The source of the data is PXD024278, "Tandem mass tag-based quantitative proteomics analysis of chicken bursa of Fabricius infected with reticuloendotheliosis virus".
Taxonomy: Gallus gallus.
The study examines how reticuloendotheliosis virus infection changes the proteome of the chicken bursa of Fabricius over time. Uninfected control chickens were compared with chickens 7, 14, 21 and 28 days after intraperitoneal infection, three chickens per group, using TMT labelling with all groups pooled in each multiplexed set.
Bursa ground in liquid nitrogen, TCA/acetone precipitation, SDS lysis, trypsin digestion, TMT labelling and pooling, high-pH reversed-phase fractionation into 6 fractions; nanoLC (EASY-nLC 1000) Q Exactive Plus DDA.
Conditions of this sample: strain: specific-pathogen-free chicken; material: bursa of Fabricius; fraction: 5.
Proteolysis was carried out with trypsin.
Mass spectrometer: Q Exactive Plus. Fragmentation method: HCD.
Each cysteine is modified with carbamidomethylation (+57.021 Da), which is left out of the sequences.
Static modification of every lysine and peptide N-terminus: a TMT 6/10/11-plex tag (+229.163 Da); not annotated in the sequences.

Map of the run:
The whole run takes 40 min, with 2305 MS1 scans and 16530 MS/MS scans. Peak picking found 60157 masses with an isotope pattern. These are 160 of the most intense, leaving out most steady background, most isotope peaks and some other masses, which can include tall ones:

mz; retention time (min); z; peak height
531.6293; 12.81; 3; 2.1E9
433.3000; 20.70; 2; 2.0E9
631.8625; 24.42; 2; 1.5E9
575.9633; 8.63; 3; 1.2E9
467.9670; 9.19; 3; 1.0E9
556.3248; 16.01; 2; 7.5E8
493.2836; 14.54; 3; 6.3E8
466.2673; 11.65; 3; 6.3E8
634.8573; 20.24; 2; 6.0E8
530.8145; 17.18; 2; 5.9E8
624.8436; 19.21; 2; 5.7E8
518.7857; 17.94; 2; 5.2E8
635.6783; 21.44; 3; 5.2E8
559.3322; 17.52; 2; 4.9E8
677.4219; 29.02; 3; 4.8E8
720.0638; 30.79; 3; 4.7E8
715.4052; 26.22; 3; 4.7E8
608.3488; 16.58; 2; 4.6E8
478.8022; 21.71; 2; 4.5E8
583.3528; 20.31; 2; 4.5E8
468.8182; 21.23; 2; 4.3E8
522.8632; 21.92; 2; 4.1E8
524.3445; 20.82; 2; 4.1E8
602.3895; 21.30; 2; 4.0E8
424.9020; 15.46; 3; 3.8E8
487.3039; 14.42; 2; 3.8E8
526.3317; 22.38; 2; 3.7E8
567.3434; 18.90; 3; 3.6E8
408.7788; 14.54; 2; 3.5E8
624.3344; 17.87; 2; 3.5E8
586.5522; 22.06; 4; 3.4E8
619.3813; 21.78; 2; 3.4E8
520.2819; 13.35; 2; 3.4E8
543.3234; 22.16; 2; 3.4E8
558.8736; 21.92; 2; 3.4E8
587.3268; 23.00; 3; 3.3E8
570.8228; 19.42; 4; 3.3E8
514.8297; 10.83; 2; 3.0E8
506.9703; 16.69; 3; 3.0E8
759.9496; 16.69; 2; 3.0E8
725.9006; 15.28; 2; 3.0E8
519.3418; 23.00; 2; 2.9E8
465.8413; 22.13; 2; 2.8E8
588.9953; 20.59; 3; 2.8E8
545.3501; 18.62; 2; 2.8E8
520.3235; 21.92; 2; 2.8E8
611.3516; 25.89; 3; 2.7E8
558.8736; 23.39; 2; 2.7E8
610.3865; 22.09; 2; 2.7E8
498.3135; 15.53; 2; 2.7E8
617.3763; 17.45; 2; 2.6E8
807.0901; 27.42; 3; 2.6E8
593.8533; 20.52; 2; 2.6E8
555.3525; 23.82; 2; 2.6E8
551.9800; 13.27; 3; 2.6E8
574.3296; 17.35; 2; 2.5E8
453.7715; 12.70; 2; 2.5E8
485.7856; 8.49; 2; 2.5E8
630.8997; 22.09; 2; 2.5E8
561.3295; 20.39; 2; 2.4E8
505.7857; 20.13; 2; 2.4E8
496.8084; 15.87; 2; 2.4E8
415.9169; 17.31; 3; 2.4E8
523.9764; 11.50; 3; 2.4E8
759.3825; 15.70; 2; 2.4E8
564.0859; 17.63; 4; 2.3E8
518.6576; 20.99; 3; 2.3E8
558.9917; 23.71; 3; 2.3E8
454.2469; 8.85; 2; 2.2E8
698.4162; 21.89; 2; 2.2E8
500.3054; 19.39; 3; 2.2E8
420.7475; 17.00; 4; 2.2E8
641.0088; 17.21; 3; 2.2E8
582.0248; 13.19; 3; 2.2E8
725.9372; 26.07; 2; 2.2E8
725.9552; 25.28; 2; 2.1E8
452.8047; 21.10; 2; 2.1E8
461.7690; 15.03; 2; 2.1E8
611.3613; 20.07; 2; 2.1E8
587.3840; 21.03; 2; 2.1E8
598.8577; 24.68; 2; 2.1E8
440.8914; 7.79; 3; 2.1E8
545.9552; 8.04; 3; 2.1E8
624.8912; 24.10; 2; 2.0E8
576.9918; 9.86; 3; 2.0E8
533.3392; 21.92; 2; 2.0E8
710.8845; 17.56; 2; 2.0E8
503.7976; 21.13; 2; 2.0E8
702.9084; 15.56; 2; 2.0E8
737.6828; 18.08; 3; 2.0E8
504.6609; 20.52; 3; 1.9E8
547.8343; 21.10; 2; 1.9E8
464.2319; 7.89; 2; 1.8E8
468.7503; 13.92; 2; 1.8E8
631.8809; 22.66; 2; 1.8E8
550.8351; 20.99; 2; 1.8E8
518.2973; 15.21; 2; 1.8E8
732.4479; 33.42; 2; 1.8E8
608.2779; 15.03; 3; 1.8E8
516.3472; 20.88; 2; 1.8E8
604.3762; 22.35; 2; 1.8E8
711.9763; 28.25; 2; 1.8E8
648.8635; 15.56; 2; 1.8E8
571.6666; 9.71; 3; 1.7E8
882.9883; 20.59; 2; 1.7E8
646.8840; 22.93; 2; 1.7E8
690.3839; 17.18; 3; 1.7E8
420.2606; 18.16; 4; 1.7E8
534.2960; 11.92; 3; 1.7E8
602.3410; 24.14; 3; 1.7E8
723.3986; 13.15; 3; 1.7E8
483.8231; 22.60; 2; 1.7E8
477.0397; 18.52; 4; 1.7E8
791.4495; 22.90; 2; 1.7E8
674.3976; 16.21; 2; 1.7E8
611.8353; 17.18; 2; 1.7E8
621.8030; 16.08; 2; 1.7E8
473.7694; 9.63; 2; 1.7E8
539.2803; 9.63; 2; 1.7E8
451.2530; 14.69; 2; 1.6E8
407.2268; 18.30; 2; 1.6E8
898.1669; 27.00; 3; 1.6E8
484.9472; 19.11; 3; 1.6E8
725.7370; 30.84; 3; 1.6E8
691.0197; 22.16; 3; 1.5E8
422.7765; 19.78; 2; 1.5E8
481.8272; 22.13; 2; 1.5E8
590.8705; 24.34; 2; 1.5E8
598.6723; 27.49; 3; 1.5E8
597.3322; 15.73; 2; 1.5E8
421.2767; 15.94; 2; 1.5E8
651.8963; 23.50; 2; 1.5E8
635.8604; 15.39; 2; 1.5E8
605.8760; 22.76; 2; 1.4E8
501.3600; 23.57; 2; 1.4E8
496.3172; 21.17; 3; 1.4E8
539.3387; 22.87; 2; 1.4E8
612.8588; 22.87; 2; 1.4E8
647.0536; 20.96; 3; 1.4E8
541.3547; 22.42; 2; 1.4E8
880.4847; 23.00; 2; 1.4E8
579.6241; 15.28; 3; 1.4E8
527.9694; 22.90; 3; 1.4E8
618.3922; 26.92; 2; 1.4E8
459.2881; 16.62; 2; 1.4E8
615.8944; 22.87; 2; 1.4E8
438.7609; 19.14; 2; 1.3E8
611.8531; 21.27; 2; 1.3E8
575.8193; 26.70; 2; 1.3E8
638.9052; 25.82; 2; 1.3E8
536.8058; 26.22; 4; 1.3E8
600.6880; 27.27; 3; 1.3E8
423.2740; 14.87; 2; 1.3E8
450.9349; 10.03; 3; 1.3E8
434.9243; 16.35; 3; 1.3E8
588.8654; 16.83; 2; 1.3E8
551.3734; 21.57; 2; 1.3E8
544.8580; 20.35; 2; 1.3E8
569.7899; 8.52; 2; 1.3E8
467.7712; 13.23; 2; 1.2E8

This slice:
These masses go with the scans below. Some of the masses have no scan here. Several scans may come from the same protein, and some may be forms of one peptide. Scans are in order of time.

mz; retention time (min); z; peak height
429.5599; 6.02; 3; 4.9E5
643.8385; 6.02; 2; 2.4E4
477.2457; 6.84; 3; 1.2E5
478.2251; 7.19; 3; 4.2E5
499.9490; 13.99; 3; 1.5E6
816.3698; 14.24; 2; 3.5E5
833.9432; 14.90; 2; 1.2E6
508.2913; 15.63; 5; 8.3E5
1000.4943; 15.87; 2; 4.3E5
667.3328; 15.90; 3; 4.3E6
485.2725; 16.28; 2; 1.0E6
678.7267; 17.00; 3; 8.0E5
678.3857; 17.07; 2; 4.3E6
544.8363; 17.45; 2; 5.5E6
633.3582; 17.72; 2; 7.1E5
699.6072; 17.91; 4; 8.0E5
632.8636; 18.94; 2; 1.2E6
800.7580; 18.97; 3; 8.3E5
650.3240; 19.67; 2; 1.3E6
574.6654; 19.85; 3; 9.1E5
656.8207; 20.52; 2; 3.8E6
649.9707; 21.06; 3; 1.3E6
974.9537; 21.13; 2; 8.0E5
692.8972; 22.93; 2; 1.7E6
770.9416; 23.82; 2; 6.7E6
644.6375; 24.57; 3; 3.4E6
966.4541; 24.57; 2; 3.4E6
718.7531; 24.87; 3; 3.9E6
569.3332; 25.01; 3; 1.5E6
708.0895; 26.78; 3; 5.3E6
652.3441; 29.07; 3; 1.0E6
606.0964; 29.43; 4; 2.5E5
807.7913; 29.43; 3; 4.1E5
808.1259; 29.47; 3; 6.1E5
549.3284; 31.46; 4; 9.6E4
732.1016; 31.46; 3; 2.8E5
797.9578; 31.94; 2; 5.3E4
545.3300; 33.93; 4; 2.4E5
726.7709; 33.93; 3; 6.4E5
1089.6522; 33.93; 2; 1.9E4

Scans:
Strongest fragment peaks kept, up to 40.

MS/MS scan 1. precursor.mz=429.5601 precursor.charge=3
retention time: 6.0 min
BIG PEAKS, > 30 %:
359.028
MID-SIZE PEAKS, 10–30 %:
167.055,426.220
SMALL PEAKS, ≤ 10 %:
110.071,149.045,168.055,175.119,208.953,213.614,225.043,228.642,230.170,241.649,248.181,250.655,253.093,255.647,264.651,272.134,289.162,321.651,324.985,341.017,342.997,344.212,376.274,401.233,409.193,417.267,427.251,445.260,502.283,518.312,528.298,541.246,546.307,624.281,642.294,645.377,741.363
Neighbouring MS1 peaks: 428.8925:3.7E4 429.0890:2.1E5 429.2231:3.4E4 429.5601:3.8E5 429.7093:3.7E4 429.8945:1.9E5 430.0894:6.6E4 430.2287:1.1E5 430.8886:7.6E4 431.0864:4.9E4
Top hit: NTTVTDHNR
ID confidence: firm, 99%
Other candidates: none in contention
From: C-type lectin domain containing 16A (CLEC16A, A0A8V0ZA80)
Ion assignments: 175.119 (y1), 289.162 (y2), 426.220 (y3), 213.614 (y3++), 541.246 (y4), 642.294 (y5), 321.651 (y5++), 741.363 (y6), 344.212 (b1), 445.260 (b2), 546.307 (b3), 645.377 (b4), 272.134 (y2-NH3), 409.193 (y3-NH3), 624.281 (y5-H2O), 427.251 (b2-H2O), 528.298 (b3-H2O), 417.267 (a2), 518.312 (a3), 110.071 (immonium H), 230.170 (whole tag)

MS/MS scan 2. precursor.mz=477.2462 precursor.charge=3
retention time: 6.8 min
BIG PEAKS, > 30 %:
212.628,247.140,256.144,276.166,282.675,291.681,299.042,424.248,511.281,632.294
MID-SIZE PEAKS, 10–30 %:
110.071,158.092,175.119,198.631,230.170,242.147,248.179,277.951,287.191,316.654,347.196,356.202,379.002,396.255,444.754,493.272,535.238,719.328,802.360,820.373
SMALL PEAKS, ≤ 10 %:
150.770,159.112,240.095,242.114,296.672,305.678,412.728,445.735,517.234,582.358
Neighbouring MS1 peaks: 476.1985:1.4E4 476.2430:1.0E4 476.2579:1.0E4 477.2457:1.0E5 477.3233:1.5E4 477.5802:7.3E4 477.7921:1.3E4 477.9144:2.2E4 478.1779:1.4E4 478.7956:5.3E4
Top hit: GHSVTSP[+15.9949]QDTR
ID confidence: tentative, 50%
Other candidates: none in contention
From: Phosphomannomutase (PMM2, A0A8V0Z0B1), if the peptide is right
Ion assignments: 175.119 (y1), 276.166 (y2), 632.294 (y5), 316.654 (y5++), 719.328 (y6), 820.373 (y7), 287.191 (b1), 424.248 (b2), 212.628 (b2++), 511.281 (b3), 256.144 (b3++), 305.678 (b4++), 356.202 (b5++), 158.092 (y1-NH3), 802.360 (y7-H2O), 493.272 (b3-H2O), 247.140 (b3-H2O++), 296.672 (b4-H2O++), 347.196 (b5-H2O++), 396.255 (a2), 242.114 (int(P[+15.9949]Q)), 110.071 (immonium H), 230.170 (whole tag)

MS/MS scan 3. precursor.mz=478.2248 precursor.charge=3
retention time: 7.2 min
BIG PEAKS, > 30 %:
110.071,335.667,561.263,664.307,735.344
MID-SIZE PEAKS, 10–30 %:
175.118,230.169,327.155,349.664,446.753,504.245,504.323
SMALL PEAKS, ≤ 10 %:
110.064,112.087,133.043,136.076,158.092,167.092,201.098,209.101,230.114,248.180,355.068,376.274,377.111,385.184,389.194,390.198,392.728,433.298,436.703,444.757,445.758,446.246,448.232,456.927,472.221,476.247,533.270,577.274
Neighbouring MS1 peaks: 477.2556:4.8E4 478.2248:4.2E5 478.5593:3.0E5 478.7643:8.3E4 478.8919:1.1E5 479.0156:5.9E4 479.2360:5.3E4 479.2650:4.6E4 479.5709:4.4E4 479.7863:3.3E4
Top hit: CNGHASECIR
ID confidence: firm, 99%
Other candidates: none in contention
From: Laminin subunit gamma 1 (LAMC1, A0A8V0YHZ7)
Ion assignments: 175.118 (y1), 448.232 (y3), 577.274 (y4), 664.307 (y5), 735.344 (y6), 436.703 (y7++), 390.198 (b1), 504.245 (b2), 561.263 (b3), 349.664 (b4++), 385.184 (b5++), 158.092 (y1-NH3), 476.247 (a2), 533.270 (a3), 472.221 (parent-H2O+++), 209.101 (int(HA)), 377.111 (int(SEC)), 110.071 (immonium H), 112.087 (immonium R-NH3), 133.043 (immonium C(cam)), 230.169 (whole tag)

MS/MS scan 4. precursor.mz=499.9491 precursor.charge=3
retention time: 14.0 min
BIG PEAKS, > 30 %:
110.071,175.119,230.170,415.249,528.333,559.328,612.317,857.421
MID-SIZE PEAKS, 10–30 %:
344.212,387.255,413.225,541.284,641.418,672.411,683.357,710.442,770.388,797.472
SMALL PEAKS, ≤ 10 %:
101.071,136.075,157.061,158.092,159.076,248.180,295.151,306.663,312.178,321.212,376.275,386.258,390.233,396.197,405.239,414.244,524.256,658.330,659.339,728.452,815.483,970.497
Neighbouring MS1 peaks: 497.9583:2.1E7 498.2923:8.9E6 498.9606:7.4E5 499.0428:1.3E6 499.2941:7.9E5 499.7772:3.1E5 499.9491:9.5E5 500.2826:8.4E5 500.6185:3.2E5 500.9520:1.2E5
Top hit: NALLSSAAQTHR
ID confidence: firm, 99%
Other candidates: none in contention
From: GEM interacting protein (GMIP, A0A3Q2U6L6)
Ion assignments: 175.119 (y1), 312.178 (y2), 413.225 (y3), 541.284 (y4), 612.317 (y5), 306.663 (y5++), 683.357 (y6), 770.388 (y7), 857.421 (y8), 970.497 (y9), 344.212 (b1), 415.249 (b2), 528.333 (b3), 641.418 (b4), 728.452 (b5), 815.483 (b6), 158.092 (y1-NH3), 295.151 (y2-NH3), 396.197 (y3-NH3), 524.256 (y4-NH3), 710.442 (b5-H2O), 797.472 (b6-H2O), 387.255 (a2), 159.076 (int(SA)), 101.071 (immonium Q), 110.071 (immonium H), 230.170 (whole tag)

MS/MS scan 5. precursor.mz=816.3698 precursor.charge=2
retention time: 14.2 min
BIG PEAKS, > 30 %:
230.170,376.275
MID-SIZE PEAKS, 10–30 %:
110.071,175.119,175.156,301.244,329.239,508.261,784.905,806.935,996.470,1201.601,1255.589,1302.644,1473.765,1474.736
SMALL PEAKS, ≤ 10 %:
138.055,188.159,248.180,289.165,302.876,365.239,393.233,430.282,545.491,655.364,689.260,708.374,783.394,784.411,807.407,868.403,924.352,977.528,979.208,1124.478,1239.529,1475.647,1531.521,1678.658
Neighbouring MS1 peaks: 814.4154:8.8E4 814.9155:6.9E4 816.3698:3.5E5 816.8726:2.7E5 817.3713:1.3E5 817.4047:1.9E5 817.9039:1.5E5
Top hit: YDTVCQMNSER
ID confidence: firm, 99%
Other candidates: none in contention
From: Dystonin (DST, A0A8V0XCG5)
Ion assignments: 175.119 (y1), 924.352 (y7), 1124.478 (y9), 1239.529 (y10), 393.233 (b1), 508.261 (b2), 708.374 (b4), 868.403 (b5), 996.470 (b6), 365.239 (a1), 230.170 (whole tag)

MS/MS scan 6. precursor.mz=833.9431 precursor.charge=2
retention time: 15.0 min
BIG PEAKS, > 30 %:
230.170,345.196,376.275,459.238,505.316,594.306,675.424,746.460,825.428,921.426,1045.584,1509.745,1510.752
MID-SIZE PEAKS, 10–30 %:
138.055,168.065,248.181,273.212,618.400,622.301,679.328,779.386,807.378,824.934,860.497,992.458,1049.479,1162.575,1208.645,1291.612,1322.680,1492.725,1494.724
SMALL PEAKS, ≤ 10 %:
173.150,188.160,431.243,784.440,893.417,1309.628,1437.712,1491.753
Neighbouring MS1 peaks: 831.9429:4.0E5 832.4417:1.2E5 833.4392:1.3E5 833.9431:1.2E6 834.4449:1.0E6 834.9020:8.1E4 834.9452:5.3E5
Top hit: DNYGQNAGIEK
ID confidence: firm, 99%
Other candidates: none in contention
From: Alpha-2-macroglobulin-like protein 1 (A2ML2, A0A8V0ZS34)
Ion assignments: 376.275 (y1), 505.316 (y2), 618.400 (y3), 675.424 (y4), 746.460 (y5), 860.497 (y6), 1045.584 (y8), 1208.645 (y9), 1322.680 (y10), 345.196 (b1), 459.238 (b2), 622.301 (b3), 679.328 (b4), 807.378 (b5), 921.426 (b6), 992.458 (b7), 1049.479 (b8), 1162.575 (b9), 1291.612 (b10), 431.243 (a2), 594.306 (a3), 779.386 (a5), 824.934 (parent-H2O++), 825.428 (parent-NH3++), 230.170 (whole tag)

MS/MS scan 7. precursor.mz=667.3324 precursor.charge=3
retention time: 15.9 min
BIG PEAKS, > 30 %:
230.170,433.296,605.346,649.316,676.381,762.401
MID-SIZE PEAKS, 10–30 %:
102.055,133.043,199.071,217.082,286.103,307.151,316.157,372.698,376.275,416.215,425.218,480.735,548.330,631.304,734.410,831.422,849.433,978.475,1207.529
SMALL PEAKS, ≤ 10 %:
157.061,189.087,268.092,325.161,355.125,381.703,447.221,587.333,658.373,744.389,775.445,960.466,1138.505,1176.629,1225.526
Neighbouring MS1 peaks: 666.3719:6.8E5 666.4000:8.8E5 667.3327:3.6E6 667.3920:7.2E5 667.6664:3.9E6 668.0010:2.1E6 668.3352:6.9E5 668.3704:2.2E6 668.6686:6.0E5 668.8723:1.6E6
Top hit: GCTTISECSVAGDGK
ID confidence: firm, 99%
Other candidates: none in contention
From: Phospholipase A2 inhibitor and LY6/PLAUR domain containing (PINLYP, A0A8V0YA07)
Ion assignments: 376.275 (y1), 433.296 (y2), 605.346 (y4), 676.381 (y5), 775.445 (y6), 447.221 (b2), 649.316 (b4), 762.401 (b5), 849.433 (b6), 978.475 (b7), 1138.505 (b8), 1225.526 (b9), 587.333 (y4-H2O), 658.373 (y5-H2O), 631.304 (b4-H2O), 744.389 (b5-H2O), 831.422 (b6-H2O), 960.466 (b7-H2O), 1207.529 (b9-H2O), 734.410 (a5), 189.087 (int(SE-CO)), 199.071 (int(SE-H2O)), 217.082 (int(SE)), 102.055 (immonium E), 133.043 (immonium C(cam)), 230.170 (whole tag)

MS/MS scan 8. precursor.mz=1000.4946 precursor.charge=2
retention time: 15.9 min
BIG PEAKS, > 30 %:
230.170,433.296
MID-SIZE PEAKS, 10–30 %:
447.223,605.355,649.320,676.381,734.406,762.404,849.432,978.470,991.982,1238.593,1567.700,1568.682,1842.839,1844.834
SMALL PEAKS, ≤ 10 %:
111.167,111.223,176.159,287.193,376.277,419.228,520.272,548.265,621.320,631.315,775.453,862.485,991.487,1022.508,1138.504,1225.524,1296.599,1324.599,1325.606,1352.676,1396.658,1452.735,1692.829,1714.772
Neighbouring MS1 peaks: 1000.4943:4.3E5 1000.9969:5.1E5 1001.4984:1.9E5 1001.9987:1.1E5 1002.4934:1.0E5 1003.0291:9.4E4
Same neutral mass as scan 7, at another charge and at about the same time. Recurring here: that scan's b7, b8, b9, y1, y2, y4, y5 and y6.
Top hit: GCTTISECSVAGDGK
ID confidence: firm, 99%
Other candidates: none in contention
From: Phospholipase A2 inhibitor and LY6/PLAUR domain containing (PINLYP, A0A8V0YA07)
Ion assignments: 376.277 (y1), 433.296 (y2), 605.355 (y4), 676.381 (y5), 775.453 (y6), 862.485 (y7), 1022.508 (y8), 1238.593 (y10), 1452.735 (y12), 287.193 (b1), 447.223 (b2), 548.265 (b3), 649.320 (b4), 762.404 (b5), 849.432 (b6), 978.470 (b7), 1138.504 (b8), 1225.524 (b9), 1324.599 (b10), 1567.700 (b13), 631.315 (b4-H2O), 419.228 (a2), 520.272 (a3), 621.320 (a4), 734.406 (a5), 991.487 (parent-H2O++), 991.982 (parent-NH3++), 230.170 (whole tag), 1325.606 (b10 13C)

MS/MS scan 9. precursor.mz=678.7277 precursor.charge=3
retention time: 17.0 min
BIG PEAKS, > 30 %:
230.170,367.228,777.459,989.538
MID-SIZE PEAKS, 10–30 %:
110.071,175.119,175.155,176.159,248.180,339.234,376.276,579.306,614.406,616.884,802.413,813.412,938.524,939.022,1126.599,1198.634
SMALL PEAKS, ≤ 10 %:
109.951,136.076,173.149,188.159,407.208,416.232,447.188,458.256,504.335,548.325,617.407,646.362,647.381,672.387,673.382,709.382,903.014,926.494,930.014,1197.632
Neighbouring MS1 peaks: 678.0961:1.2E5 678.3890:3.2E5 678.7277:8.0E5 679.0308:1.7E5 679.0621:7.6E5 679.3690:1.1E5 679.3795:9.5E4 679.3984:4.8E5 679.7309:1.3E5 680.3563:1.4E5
Top hit: GELASDKEEIQK
ID confidence: good, 90%
Other candidates: none in contention
From: Dystonin (DST, A0A8V0XCG5)
Ion assignments: 376.276 (y1), 504.335 (y2), 616.884 (y6++), 416.232 (b2), 802.413 (b6), 709.382 (b9++), 230.170 (whole tag)

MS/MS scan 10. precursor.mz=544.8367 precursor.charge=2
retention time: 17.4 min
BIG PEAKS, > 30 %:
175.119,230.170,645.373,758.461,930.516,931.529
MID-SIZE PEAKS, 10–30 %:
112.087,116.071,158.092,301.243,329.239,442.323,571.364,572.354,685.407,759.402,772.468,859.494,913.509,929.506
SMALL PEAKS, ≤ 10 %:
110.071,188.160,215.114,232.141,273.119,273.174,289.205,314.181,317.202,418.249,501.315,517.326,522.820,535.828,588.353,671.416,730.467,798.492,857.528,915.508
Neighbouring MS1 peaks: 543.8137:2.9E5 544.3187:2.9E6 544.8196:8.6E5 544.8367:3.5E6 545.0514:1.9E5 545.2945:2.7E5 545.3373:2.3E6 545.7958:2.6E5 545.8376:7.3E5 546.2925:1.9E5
Top hit: STVAGLVGR
ID confidence: firm, 99%
Other candidates: none in contention
From: Dystonin (DST, A0A8V0XCG5)
Ion assignments: 175.119 (y1), 232.141 (y2), 501.315 (y5), 572.354 (y6), 671.416 (y7), 772.468 (y8), 317.202 (b1), 418.249 (b2), 517.326 (b3), 588.353 (b4), 645.373 (b5), 758.461 (b6), 857.528 (b7), 158.092 (y1-NH3), 215.114 (y2-NH3), 314.181 (y3-NH3), 289.205 (a1), 730.467 (a6), 535.828 (parent-H2O++), 112.087 (immonium R-NH3), 230.170 (whole tag)

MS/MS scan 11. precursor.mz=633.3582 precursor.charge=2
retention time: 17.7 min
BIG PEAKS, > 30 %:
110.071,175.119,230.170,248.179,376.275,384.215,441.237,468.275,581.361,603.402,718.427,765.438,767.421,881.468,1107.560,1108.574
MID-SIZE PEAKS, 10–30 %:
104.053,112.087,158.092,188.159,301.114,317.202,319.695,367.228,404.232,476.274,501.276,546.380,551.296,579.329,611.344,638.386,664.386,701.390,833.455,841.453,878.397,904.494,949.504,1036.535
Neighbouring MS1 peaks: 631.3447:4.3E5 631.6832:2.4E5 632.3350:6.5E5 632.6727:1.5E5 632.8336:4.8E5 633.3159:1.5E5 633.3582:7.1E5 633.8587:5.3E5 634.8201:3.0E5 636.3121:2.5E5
Top hit: SSFITPATGR
ID confidence: firm, 99%
Other candidates: none in contention
From: Borealin (CDCA8, P86346)
Ion assignments: 175.119 (y1), 501.276 (y5), 949.504 (y9), 317.202 (b1), 404.232 (b2), 551.296 (b3), 664.386 (b4), 765.438 (b5), 158.092 (y1-NH3), 112.087 (immonium R-NH3), 230.170 (whole tag)

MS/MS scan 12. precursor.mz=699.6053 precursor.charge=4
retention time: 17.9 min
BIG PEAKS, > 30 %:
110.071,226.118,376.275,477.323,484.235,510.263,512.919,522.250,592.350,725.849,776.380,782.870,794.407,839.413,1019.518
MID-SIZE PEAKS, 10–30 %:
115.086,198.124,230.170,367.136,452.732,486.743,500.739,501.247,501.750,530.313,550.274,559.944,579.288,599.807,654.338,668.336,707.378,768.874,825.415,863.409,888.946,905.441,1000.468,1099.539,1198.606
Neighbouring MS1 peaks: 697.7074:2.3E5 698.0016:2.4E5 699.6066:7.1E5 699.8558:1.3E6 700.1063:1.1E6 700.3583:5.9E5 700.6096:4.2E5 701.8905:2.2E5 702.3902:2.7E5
Top hit: NSVMDSHVVHDNLVPQSDDTK
ID confidence: firm, 99%
Other candidates: none in contention
From: Alpha-2-macroglobulin-like protein 1 (A2ML2, A0A8V0ZS34)
Ion assignments: 376.275 (y1), 477.323 (y2), 592.350 (y3), 707.378 (y4), 794.407 (y5), 1019.518 (y7), 510.263 (y7++), 530.313 (b3), 776.380 (b5), 863.409 (b6), 1000.468 (b7), 500.739 (b7++), 1099.539 (b8), 550.274 (b8++), 1198.606 (b9), 599.807 (b9++), 668.336 (b10++), 725.849 (b11++), 484.235 (b11+++), 782.870 (b12++), 522.250 (b12+++), 839.413 (b13++), 559.944 (b13+++), 888.946 (b14++), 905.441 (y6-NH3), 452.732 (y6-H2O++), 501.750 (y7-NH3++), 198.124 (int(PQ-CO)), 226.118 (int(PQ)), 367.136 (int(HDN)), 110.071 (immonium H), 230.170 (whole tag)

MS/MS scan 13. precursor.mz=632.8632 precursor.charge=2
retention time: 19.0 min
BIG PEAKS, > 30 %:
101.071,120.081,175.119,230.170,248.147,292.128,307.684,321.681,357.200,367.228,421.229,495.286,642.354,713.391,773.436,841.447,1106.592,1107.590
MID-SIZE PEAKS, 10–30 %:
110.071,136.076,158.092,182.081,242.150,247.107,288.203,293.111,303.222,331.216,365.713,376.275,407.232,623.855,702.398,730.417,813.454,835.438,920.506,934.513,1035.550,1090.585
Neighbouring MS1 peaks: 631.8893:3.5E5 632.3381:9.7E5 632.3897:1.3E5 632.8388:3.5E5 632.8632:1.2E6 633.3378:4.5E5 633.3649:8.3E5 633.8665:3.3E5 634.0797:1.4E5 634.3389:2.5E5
Top hit: TVGSQAFLGR
ID confidence: firm, 99%
Other candidates: none in contention
From: DNA-binding protein SMUBP-2 (IGHMBP2, E1BY42)
Ion assignments: 175.119 (y1), 835.438 (y8), 934.513 (y9), 331.216 (b1), 702.398 (b5), 773.436 (b6), 920.506 (b7), 158.092 (y1-NH3), 303.222 (a1), 623.855 (parent-H2O++), 101.071 (immonium Q), 120.081 (immonium F), 230.170 (whole tag)

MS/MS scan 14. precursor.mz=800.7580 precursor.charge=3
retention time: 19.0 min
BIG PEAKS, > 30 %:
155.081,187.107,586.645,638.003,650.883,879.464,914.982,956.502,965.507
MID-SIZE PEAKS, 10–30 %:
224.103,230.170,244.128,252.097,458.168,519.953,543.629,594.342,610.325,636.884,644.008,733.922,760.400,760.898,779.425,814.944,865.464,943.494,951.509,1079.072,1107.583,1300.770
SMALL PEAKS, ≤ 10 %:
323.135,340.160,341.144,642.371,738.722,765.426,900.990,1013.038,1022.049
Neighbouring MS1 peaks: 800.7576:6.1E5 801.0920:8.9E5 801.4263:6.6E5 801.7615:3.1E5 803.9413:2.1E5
Top hit: DRKEEALPCAEATLNGPA
ID confidence: firm, 99%
Other candidates: none in contention
From: Protein phosphatase 6 regulatory subunit 2 (PPP6R2, A0A8V0XL34)
Ion assignments: 187.107 (y2), 244.128 (y3), 594.342 (b6++), 1300.770 (b7), 650.883 (b7++), 779.425 (b9++), 814.944 (b10++), 879.464 (b11++), 914.982 (b12++), 965.507 (b13++), 1022.049 (b14++), 1079.072 (b15++), 1107.583 (b16++), 340.160 (y4-H2O), 341.144 (y4-NH3), 642.371 (b7-NH3++), 956.502 (b13-H2O++), 1013.038 (b14-H2O++), 155.081 (int(GP)), 458.168 (int(PCAE)), 230.170 (whole tag)

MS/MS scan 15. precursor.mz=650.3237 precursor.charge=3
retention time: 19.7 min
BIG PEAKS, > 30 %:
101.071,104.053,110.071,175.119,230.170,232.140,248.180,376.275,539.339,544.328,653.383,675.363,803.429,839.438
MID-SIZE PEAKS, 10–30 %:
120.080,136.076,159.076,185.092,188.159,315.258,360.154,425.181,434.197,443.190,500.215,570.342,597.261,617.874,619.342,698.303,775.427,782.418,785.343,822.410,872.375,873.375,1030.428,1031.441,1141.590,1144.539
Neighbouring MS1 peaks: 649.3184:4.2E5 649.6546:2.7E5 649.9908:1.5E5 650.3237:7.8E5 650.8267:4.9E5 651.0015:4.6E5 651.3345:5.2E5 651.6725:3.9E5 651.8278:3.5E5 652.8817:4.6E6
Top hit: ISNMQISASSTYSDGR isolated at M+3
ID confidence: firm, 99%
Other candidates: none in contention
From: Neuropilin (NRP2, A0A8V1A7H4)
Ion assignments: 175.119 (y1), 232.140 (y2), 434.197 (y4), 597.261 (y5), 698.303 (y6), 785.343 (y7), 872.375 (y8), 1030.428 (y10), 544.328 (b3), 675.363 (b4), 803.429 (b5), 315.258 (a1), 775.427 (a5), 159.076 (int(SA)), 101.071 (immonium Q), 104.053 (immonium M), 136.076 (immonium Y), 230.170 (whole tag), 873.375 (y8 13C), 1031.441 (y10 13C)

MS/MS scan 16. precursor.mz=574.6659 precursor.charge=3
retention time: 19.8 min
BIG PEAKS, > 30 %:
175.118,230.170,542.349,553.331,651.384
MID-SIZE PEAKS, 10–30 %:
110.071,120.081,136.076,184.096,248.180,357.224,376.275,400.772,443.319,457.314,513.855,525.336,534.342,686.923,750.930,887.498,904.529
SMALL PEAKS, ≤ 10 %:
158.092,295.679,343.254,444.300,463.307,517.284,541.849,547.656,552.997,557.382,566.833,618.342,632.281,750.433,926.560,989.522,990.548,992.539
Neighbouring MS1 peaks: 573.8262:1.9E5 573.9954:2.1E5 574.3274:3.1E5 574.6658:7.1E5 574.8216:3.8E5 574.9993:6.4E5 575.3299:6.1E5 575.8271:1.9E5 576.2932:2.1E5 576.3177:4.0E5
Top hit: KVNLICDVM[+15.9949]R
ID confidence: firm, 99%
Other candidates: none in contention
From: Elongator complex protein 1 (IKBKAP, A0A8V0Y4F4)
Ion assignments: 175.118 (y1), 400.772 (b3++), 457.314 (b4++), 513.855 (b5++), 651.384 (b7++), 158.092 (y1-NH3), 357.224 (y3-CH4SO), 632.281 (y5-CH4SO), 553.331 (parent-CH4SO+++), 230.170 (whole tag)

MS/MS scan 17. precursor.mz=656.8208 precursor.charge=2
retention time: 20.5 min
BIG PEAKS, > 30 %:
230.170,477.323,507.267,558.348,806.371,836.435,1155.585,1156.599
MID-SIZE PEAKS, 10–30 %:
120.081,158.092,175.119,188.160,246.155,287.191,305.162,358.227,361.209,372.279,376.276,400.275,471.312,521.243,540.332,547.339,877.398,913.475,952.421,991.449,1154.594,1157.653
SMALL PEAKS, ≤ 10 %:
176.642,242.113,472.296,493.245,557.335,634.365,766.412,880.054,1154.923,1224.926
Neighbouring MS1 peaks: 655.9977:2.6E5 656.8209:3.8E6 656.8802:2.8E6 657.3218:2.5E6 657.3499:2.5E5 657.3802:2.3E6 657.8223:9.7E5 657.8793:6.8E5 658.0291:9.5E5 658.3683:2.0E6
Top hit: MCIGDANFR
ID confidence: firm, 99%
Other candidates: none in contention
From: GEM interacting protein (GMIP, A0A3Q2U6L6)
Ion assignments: 175.119 (y1), 507.267 (y4), 952.421 (y8), 361.209 (b1), 521.243 (b2), 806.371 (b5), 877.398 (b6), 991.449 (b7), 158.092 (y1-NH3), 305.162 (y2-NH3), 493.245 (a2), 120.081 (immonium F), 230.170 (whole tag)

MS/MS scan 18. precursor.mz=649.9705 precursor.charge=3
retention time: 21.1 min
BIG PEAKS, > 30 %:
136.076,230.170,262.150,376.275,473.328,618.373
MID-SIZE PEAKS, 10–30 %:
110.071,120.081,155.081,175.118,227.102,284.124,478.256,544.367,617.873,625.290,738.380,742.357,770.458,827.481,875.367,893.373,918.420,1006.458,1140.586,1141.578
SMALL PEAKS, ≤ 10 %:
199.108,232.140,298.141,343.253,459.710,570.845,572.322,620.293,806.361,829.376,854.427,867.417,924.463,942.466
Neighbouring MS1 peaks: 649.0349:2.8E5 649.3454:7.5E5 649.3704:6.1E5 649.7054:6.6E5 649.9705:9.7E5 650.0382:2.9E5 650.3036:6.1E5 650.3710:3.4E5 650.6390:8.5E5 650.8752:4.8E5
Top hit: TM[+15.9949]PGGNDYEIFTDSR
ID confidence: firm, 99%
Other candidates: none in contention
From: Phosphomannomutase (PMM2, A0A8V0Z0B1)
Ion assignments: 175.118 (y1), 262.150 (y2), 625.290 (y5), 738.380 (y6), 867.417 (y7), 478.256 (b2), 918.420 (b7), 120.081 (immonium F), 136.076 (immonium Y), 230.170 (whole tag)

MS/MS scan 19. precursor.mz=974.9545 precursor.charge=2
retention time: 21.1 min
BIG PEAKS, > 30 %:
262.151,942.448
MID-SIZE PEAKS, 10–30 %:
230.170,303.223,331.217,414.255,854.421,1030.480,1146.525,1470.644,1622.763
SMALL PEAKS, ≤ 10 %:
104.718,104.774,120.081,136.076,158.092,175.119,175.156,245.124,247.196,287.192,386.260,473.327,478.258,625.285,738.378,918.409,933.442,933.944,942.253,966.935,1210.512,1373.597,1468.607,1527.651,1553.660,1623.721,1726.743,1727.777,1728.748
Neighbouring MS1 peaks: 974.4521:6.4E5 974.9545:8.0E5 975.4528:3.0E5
Top hit: TM[+15.9949]PGGNDYEIFTDSR isolated at M+1
ID confidence: firm, 99%
Other candidates: none in contention
From: Phosphomannomutase (PMM2, A0A8V0Z0B1)
Ion assignments: 175.119 (y1), 262.151 (y2), 625.285 (y5), 738.378 (y6), 1030.480 (y8), 1373.597 (y12), 1470.644 (y13), 331.217 (b1), 478.258 (b2), 918.409 (b7), 1210.512 (b9), 158.092 (y1-NH3), 245.124 (y2-NH3), 414.255 (b2-CH4SO), 854.421 (b7-CH4SO), 1146.525 (b9-CH4SO), 303.223 (a1), 942.448 (parent-CH4SO++), 120.081 (immonium F), 136.076 (immonium Y), 230.170 (whole tag)

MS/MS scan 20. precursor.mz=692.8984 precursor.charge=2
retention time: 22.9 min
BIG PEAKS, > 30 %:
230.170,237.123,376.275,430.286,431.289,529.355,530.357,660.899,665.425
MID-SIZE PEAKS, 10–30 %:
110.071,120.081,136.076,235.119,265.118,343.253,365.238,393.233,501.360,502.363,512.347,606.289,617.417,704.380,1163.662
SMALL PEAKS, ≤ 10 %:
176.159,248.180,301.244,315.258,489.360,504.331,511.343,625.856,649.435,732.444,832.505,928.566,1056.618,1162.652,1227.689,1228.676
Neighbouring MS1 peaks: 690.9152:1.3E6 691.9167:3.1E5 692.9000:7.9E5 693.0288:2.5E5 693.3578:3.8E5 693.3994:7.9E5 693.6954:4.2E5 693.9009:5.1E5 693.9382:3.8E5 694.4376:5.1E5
Top hit: YM[+15.9949]LDLQK
ID confidence: good, 85%
Other candidates: none in contention
From: Endophilin-B1 (SH3GLB1, Q5ZIR1) (or a close relative)
Ion assignments: 376.275 (y1), 504.331 (y2), 617.417 (y3), 732.444 (y4), 393.233 (b1), 928.566 (y6-CH4SO), 704.380 (b4-CH4SO), 365.238 (a1), 660.899 (parent-CH4SO++), 136.076 (immonium Y), 230.170 (whole tag)

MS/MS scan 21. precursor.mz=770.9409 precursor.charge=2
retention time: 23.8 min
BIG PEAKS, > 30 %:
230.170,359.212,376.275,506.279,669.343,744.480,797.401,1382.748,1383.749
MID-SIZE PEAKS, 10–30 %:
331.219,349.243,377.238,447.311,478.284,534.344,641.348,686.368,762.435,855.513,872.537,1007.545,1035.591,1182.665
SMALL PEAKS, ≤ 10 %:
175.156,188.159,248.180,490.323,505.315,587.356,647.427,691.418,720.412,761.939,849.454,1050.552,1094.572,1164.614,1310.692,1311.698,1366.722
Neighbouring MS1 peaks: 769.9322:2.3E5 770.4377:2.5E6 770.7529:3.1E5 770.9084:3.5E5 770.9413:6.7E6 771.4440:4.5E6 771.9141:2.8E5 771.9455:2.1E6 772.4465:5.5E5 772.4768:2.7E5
Top hit: EFYQPLSAK
ID confidence: firm, 99%
Other candidates: none in contention
From: GEM interacting protein (GMIP, A0A3Q2U6L6)
Ion assignments: 376.275 (y1), 447.311 (y2), 534.344 (y3), 647.427 (y4), 744.480 (y5), 872.537 (y6), 1182.665 (y8), 359.212 (b1), 506.279 (b2), 669.343 (b3), 797.401 (b4), 1007.545 (b6), 1094.572 (b7), 855.513 (y6-NH3), 331.219 (a1), 478.284 (a2), 641.348 (a3), 761.939 (parent-H2O++), 762.435 (parent-NH3++), 230.170 (whole tag)

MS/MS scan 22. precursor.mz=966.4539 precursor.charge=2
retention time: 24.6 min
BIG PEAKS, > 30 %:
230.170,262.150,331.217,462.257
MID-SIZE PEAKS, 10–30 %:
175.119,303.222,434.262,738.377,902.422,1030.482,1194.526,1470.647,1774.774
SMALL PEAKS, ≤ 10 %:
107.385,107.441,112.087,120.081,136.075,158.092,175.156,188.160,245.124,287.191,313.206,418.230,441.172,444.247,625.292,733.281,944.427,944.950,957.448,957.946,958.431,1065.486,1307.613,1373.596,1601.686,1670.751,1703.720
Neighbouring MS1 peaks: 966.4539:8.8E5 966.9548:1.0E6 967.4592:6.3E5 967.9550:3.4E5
Relative to scan 18, this peptide measures about 16.00 Da lighter. The peaks in common include that scan's y1, y2, y5 and y6. Shifted by that mass: scan 18's b2 to 462.257, b7 to 902.422.
Top hit: TMPGGNDYEIFTDSR
ID confidence: firm, 99%
Other candidates: none in contention
From: Phosphomannomutase (PMM2, A0A8V0Z0B1)
Ion assignments: 175.119 (y1), 262.150 (y2), 625.292 (y5), 738.377 (y6), 1030.482 (y8), 1373.596 (y12), 1470.647 (y13), 1601.686 (y14), 331.217 (b1), 462.257 (b2), 902.422 (b7), 1065.486 (b8), 1194.526 (b9), 1307.613 (b10), 1670.751 (b13), 158.092 (y1-NH3), 245.124 (y2-NH3), 444.247 (b2-H2O), 303.222 (a1), 434.262 (a2), 957.448 (parent-H2O++), 957.946 (parent-NH3++), 441.172 (int(PGGND)), 112.087 (immonium R-NH3), 120.081 (immonium F), 136.075 (immonium Y), 230.170 (whole tag)

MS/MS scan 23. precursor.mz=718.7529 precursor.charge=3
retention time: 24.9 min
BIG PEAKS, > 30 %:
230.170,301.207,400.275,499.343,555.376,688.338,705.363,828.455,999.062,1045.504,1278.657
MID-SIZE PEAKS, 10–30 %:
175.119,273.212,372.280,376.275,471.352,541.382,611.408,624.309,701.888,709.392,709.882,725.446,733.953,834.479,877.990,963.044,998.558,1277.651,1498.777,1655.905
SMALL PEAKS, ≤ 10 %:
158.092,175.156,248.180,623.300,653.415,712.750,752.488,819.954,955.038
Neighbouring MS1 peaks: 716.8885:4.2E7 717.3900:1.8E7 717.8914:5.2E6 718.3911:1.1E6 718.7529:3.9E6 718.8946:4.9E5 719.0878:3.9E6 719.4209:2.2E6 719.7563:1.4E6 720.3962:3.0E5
Top hit: AVVPGVKPQDW[+31.9898]IAGAR
ID confidence: good, 90%
Other candidates: none in contention
From: Endoplasmic reticulum membrane protein complex subunit 7 (EMC7, E1C0R9)
Ion assignments: 175.119 (y1), 705.363 (y6), 1045.504 (y9), 701.888 (y10++), 1655.905 (y13), 828.455 (y13++), 877.990 (y14++), 301.207 (b1), 400.275 (b2), 499.343 (b3), 653.415 (b5), 752.488 (b6), 555.376 (b7++), 725.446 (b10++), 834.479 (b11++), 158.092 (y1-NH3), 688.338 (y6-NH3), 273.212 (a1), 372.280 (a2), 471.352 (a3), 712.750 (parent-H2O+++), 611.408 (int(PGVK)), 230.170 (whole tag)

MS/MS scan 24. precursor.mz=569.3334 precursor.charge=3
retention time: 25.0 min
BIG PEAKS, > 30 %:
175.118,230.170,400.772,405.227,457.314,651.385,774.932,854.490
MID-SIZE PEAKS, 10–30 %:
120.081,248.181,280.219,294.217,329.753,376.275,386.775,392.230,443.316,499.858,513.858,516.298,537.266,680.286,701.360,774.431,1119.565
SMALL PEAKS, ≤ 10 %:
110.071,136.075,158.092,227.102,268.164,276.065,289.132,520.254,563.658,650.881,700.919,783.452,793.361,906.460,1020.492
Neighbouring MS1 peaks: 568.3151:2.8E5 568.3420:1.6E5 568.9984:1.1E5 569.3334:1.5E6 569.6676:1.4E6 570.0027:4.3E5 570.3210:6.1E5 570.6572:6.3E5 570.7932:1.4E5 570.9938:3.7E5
Compared with scan 16, the neutral mass is about 16.00 Da lighter. Shared peaks include scan 16's b3++, b4++, b5++, b7++ and y1.
Top hit: KVNLICDVMR
ID confidence: firm, 99%
Other candidates: none in contention
From: Elongator complex protein 1 (IKBKAP, A0A8V0Y4F4)
Ion assignments: 175.118 (y1), 405.227 (y3), 520.254 (y4), 680.286 (y5), 793.361 (y6), 906.460 (y7), 1020.492 (y8), 1119.565 (y9), 294.217 (b1++), 400.772 (b3++), 457.314 (b4++), 513.858 (b5++), 651.385 (b7++), 700.919 (b8++), 158.092 (y1-NH3), 289.132 (y2-NH3), 563.658 (parent-NH3+++), 276.065 (int(CD)), 230.170 (whole tag)

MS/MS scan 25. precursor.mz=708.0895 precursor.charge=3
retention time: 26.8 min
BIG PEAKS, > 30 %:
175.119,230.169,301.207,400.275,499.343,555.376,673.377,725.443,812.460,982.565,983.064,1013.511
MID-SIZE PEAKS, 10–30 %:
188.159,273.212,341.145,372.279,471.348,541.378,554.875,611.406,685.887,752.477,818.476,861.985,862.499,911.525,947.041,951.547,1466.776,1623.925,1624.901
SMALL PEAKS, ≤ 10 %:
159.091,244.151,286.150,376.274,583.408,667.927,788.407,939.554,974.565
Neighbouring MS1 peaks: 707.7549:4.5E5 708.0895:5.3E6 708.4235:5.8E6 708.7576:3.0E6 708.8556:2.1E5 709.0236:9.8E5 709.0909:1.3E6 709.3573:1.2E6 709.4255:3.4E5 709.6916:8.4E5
Compared with scan 23, the neutral mass is about 31.99 Da lighter. The peaks in common include that scan's b1, b2, b3, b6, b7++, b10++ and y1. Shifted by that mass, divided by the ion's charge: scan 23's b11++ to 818.476, y6 to 673.377, y9 to 1013.511, y10++ to 685.887, y13 to 1623.925.
Top hit: AVVPGVKPQDWIAGAR
ID confidence: firm, 99%
Other candidates: none in contention
From: Endoplasmic reticulum membrane protein complex subunit 7 (EMC7, E1C0R9)
Ion assignments: 175.119 (y1), 244.151 (y5++), 673.377 (y6), 788.407 (y7), 1013.511 (y9), 685.887 (y10++), 1623.925 (y13), 812.460 (y13++), 861.985 (y14++), 911.525 (y15++), 301.207 (b1), 400.275 (b2), 499.343 (b3), 752.477 (b6), 555.376 (b7++), 667.927 (b9++), 725.443 (b10++), 818.476 (b11++), 974.565 (b15++), 286.150 (y3-NH3), 273.212 (a1), 372.279 (a2), 471.348 (a3), 341.145 (int(PQD)), 611.406 (int(PGVK)), 159.091 (immonium W), 230.169 (whole tag)

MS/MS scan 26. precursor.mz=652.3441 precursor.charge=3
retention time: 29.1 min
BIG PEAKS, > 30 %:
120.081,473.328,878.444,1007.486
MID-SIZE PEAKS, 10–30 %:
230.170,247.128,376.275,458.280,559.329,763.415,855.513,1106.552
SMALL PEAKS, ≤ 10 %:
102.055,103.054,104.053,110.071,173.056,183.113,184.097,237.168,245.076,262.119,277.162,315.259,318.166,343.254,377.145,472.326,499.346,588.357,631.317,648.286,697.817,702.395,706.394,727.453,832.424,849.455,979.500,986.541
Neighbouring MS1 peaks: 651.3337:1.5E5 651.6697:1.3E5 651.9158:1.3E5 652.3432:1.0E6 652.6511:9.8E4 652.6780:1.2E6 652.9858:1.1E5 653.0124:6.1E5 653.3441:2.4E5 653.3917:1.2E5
Top hit: LN[+0.9840]TFGDEVFNDPK
ID confidence: firm, 99%
Other candidates: none in contention
From: Laminin subunit gamma 1 (LAMC1, A0A8V0YHZ7)
Ion assignments: 376.275 (y1), 473.328 (y2), 237.168 (y2++), 588.357 (y3), 702.395 (y4), 849.455 (y5), 343.254 (b1), 458.280 (b2), 559.329 (b3), 706.394 (b4), 763.415 (b5), 878.444 (b6), 1007.486 (b7), 1106.552 (b8), 315.259 (a1), 173.056 (int(GD)), 245.076 (int(DE)), 262.119 (int(FN)), 377.145 (int(FND)), 102.055 (immonium E), 120.081 (immonium F), 230.170 (whole tag)

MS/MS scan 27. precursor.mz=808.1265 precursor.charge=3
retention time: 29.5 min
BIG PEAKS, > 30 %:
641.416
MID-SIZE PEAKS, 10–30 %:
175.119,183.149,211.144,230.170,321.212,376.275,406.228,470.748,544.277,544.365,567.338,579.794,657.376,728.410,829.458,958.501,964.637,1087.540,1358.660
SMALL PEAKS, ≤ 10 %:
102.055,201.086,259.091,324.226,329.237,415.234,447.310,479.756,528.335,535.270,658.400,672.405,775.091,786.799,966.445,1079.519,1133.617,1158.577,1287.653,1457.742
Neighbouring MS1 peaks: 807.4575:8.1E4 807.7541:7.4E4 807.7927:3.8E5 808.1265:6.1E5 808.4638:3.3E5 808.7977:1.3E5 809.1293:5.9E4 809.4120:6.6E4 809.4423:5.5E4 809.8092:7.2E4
Top hit: QGIEATEEAAEVPLLPPAK isolated at M+1
ID confidence: firm, 99%
Other candidates: none in contention
From: Borealin (CDCA8, P86346)
Ion assignments: 376.275 (y1), 447.310 (y2), 544.365 (y3), 641.416 (y4), 321.212 (y4++), 964.637 (y7), 528.335 (b3), 657.376 (b4), 728.410 (b5), 829.458 (b6), 958.501 (b7), 1087.540 (b8), 1158.577 (b9), 1358.660 (b11), 1457.742 (b12), 183.149 (int(PL-CO)), 201.086 (int(EA)), 211.144 (int(PL)), 259.091 (int(EE)), 324.226 (int(PLL)), 102.055 (immonium E), 230.170 (whole tag)

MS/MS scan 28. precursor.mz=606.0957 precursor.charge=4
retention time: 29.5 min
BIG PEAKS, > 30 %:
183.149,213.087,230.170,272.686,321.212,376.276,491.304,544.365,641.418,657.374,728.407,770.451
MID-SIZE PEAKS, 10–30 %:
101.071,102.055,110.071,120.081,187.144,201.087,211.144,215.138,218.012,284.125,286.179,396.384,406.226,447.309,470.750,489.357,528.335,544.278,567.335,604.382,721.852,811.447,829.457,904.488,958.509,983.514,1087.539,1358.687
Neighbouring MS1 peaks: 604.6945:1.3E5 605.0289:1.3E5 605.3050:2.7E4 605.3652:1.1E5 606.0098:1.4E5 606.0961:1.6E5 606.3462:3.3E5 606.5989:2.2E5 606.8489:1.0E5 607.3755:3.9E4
Top hit: QGIEATEEAAEVPLLPPAK
ID confidence: firm, 99%
Other candidates: none in contention
From: Borealin (CDCA8, P86346)
Ion assignments: 376.276 (y1), 447.309 (y2), 544.365 (y3), 272.686 (y3++), 641.418 (y4), 321.212 (y4++), 528.335 (b3), 657.374 (b4), 728.407 (b5), 829.457 (b6), 958.509 (b7), 1087.539 (b8), 1358.687 (b11), 811.447 (b6-H2O), 183.149 (int(PL-CO)), 201.087 (int(EA)), 211.144 (int(PL)), 101.071 (immonium Q), 102.055 (immonium E), 230.170 (whole tag)

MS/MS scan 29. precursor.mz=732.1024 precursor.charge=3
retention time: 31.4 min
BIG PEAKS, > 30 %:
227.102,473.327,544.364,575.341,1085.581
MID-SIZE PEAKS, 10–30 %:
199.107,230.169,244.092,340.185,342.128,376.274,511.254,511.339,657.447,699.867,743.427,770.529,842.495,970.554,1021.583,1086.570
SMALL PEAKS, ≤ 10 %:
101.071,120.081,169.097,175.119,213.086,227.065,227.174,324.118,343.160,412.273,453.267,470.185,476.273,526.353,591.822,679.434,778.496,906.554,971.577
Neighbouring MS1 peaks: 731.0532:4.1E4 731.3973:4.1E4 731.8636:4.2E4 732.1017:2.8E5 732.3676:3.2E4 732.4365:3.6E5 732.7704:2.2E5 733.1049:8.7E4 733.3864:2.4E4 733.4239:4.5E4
Top hit: M[+15.9949]VVPAVQDPELLIAPK
ID confidence: firm, 99%
Other candidates: none in contention
From: Elongator complex protein 1 (IKBKAP, A0A8V0Y4F4)
Ion assignments: 376.274 (y1), 473.327 (y2), 544.364 (y3), 657.447 (y4), 770.529 (y5), 476.273 (b2), 575.341 (b3), 743.427 (b5), 842.495 (b6), 970.554 (b7), 1085.581 (b8), 526.353 (y3-H2O), 412.273 (b2-CH4SO), 511.339 (b3-CH4SO), 679.434 (b5-CH4SO), 778.496 (b6-CH4SO), 906.554 (b7-CH4SO), 1021.583 (b8-CH4SO), 169.097 (int(PA)), 199.107 (int(PE-CO)), 213.086 (int(DP)), 227.102 (int(PE)), 227.174 (int(LL)), 244.092 (int(QD)), 324.118 (int(DPE-H2O)), 340.185 (int(PEL)), 342.128 (int(DPE)), 343.160 (int(VQD)), 453.267 (int(PELL)), 470.185 (int(QDPE)), 101.071 (immonium Q), 230.169 (whole tag)

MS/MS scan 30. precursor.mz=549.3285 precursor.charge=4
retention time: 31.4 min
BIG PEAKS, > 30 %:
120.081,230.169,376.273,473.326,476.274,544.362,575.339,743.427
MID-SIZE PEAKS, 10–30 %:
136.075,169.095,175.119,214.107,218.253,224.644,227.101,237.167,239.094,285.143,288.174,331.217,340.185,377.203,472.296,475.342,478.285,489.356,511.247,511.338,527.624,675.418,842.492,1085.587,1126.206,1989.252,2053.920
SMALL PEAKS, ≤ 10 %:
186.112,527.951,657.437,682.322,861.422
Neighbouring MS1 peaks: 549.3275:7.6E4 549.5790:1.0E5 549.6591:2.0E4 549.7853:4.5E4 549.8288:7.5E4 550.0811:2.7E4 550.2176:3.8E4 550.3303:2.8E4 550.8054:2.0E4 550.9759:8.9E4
The same neutral mass as scan 29, at another charge and at about the same time. Recurring here: that scan's b2, b3, b5, b6, b8, y1, y2 and y3.
Top hit: M[+15.9949]VVPAVQDPELLIAPK
ID confidence: firm, 99%
Other candidates: none in contention
From: Elongator complex protein 1 (IKBKAP, A0A8V0Y4F4)
Ion assignments: 376.273 (y1), 473.326 (y2), 237.167 (y2++), 544.362 (y3), 377.203 (b1), 476.274 (b2), 575.339 (b3), 743.427 (b5), 842.492 (b6), 1085.587 (b8), 511.338 (b3-CH4SO), 169.095 (int(PA)), 227.101 (int(PE)), 340.185 (int(PEL)), 511.247 (int(PAVQD)), 230.169 (whole tag)

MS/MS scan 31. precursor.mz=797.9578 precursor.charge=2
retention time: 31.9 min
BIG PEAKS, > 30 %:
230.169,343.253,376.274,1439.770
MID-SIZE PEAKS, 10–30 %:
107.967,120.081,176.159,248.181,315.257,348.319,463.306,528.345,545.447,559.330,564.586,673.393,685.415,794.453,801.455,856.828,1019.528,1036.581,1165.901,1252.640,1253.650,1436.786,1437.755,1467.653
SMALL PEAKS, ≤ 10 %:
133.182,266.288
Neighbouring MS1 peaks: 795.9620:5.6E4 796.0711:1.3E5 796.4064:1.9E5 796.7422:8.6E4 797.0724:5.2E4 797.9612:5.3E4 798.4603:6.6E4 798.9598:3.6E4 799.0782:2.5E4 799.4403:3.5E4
Top hit: ISELESMLSK
ID confidence: fair, 80%
Other candidates: none in contention
From: Dystonin (DST, A0A8V0XCG5), if the peptide is right
Ion assignments: 376.274 (y1), 463.306 (y2), 794.453 (y5), 1036.581 (y7), 343.253 (b1), 559.330 (b3), 801.455 (b5), 1019.528 (b7), 315.257 (a1), 230.169 (whole tag)

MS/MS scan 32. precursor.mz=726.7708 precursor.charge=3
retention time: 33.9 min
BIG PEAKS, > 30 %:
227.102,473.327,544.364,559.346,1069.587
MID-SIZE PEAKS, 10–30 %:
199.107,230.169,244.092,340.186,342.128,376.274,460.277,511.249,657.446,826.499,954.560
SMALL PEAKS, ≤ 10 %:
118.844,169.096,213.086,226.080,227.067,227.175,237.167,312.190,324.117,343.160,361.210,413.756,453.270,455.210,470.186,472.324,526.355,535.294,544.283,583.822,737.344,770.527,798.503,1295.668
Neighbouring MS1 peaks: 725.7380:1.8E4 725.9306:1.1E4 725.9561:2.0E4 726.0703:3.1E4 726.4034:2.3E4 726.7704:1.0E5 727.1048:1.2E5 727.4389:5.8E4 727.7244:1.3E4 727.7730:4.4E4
Relative to scan 30, the neutral mass is about 15.99 Da lighter. Shared peaks include scan 30's y1, y2, y2++ and y3. Moved by the same mass: that scan's b1 to 361.210, b2 to 460.277, b3 to 559.346, b6 to 826.499, b8 to 1069.587.
Top hit: MVVPAVQDPELLIAPK
ID confidence: firm, 99%
Other candidates: none in contention
From: Elongator complex protein 1 (IKBKAP, A0A8V0Y4F4)
Ion assignments: 376.274 (y1), 473.327 (y2), 237.167 (y2++), 544.364 (y3), 657.446 (y4), 770.527 (y5), 361.210 (b1), 460.277 (b2), 559.346 (b3), 826.499 (b6), 954.560 (b7), 1069.587 (b8), 526.355 (y3-H2O), 798.503 (a6), 169.096 (int(PA)), 199.107 (int(PE-CO)), 213.086 (int(DP)), 227.102 (int(PE)), 227.175 (int(LL)), 244.092 (int(QD)), 324.117 (int(DPE-H2O)), 340.186 (int(PEL)), 342.128 (int(DPE)), 343.160 (int(VQD)), 453.270 (int(PELL)), 455.210 (int(DPEL)), 470.186 (int(QDPE)), 511.249 (int(PAVQD)), 230.169 (whole tag)

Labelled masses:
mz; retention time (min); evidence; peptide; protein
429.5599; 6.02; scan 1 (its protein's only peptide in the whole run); NTTVTDHNR; CLEC16A (rests on one peptide)
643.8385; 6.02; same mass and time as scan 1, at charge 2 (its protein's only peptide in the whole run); NTTVTDHNR; CLEC16A (rests on one peptide)
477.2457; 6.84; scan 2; GHSVTSP[+15.9949]QDTR (uncertain); PMM2, if the peptide is right
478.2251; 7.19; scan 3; CNGHASECIR; LAMC1
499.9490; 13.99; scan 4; NALLSSAAQTHR; GMIP
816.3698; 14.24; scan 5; YDTVCQMNSER; DST
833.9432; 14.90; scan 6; DNYGQNAGIEK; A2ML2
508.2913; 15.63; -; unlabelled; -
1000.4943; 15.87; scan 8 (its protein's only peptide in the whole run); GCTTISECSVAGDGK; PINLYP (rests on one peptide)
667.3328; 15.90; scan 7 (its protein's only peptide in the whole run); GCTTISECSVAGDGK; PINLYP (rests on one peptide)
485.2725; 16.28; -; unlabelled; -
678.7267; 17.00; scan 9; GELASDKEEIQK; DST
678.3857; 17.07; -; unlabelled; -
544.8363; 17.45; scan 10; STVAGLVGR; DST
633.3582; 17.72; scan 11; SSFITPATGR; CDCA8
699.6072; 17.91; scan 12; NSVMDSHVVHDNLVPQSDDTK; A2ML2
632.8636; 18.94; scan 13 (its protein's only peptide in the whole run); TVGSQAFLGR; IGHMBP2 (rests on one peptide)
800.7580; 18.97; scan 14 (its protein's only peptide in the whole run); DRKEEALPCAEATLNGPA; PPP6R2 (rests on one peptide)
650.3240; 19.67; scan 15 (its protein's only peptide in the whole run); ISNMQISASSTYSDGR isolated at M+3; NRP2 (rests on one peptide)
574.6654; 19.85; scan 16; KVNLICDVM[+15.9949]R; IKBKAP
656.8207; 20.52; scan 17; MCIGDANFR; GMIP
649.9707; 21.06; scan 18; TM[+15.9949]PGGNDYEIFTDSR; PMM2
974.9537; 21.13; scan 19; TM[+15.9949]PGGNDYEIFTDSR isolated at M+1; PMM2
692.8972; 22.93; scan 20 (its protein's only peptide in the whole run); YM[+15.9949]LDLQK; SH3GLB1 (or a close relative) (rests on one peptide)
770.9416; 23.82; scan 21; EFYQPLSAK; GMIP
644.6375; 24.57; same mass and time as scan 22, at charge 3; TMPGGNDYEIFTDSR; PMM2
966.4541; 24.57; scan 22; TMPGGNDYEIFTDSR; PMM2
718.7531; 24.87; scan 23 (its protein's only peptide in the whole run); AVVPGVKPQDW[+31.9898]IAGAR; EMC7 (rests on one peptide)
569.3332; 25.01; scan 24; KVNLICDVMR; IKBKAP
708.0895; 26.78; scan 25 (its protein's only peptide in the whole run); AVVPGVKPQDWIAGAR; EMC7 (rests on one peptide)
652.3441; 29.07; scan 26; LN[+0.9840]TFGDEVFNDPK; LAMC1
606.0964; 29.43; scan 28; QGIEATEEAAEVPLLPPAK; CDCA8
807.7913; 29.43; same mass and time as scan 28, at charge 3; QGIEATEEAAEVPLLPPAK; CDCA8
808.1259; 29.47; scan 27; QGIEATEEAAEVPLLPPAK isolated at M+1; CDCA8
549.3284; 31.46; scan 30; M[+15.9949]VVPAVQDPELLIAPK; IKBKAP
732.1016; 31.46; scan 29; M[+15.9949]VVPAVQDPELLIAPK; IKBKAP
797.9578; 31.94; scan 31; ISELESMLSK (uncertain); DST, if the peptide is right
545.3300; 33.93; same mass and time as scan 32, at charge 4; MVVPAVQDPELLIAPK; IKBKAP
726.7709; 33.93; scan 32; MVVPAVQDPELLIAPK; IKBKAP
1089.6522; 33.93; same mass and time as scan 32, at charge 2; MVVPAVQDPELLIAPK; IKBKAP

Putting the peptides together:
- Scans 3 and 26: 2 peptides of Laminin subunit gamma 1 (LAMC1, A0A8V0YHZ7). These scans cover residues 250-262 and 282-291 of its 1603 residues.
- Scans 4, 17 and 21: 3 peptides of GEM interacting protein (GMIP, A0A3Q2U6L6). These scans cover residues 296-304, 399-407 and 609-620 of its 1112 residues.
- Scans 5, 9 and 10: 3 peptides of Dystonin (DST, A0A8V0XCG5). These scans cover residues 989-997, 4279-4290 and 6078-6088 of its 7767 residues. Scan 31 may belong here too.
- Scans 6 and 12: 2 peptides of Alpha-2-macroglobulin-like protein 1 (A2ML2, A0A8V0ZS34). These scans cover residues 430-440 and 706-726 of its 1441 residues.
- Scans 11, 27 and 28: 2 peptides of Borealin (CDCA8, P86346). These scans cover residues 114-132 and 186-195 of its 298 residues.
- Scans 16, 24, 29, 30 and 32: 2 peptides of Elongator complex protein 1 (IKBKAP, A0A8V0Y4F4). These scans cover residues 816-825 and 1306-1321 of its 1334 residues.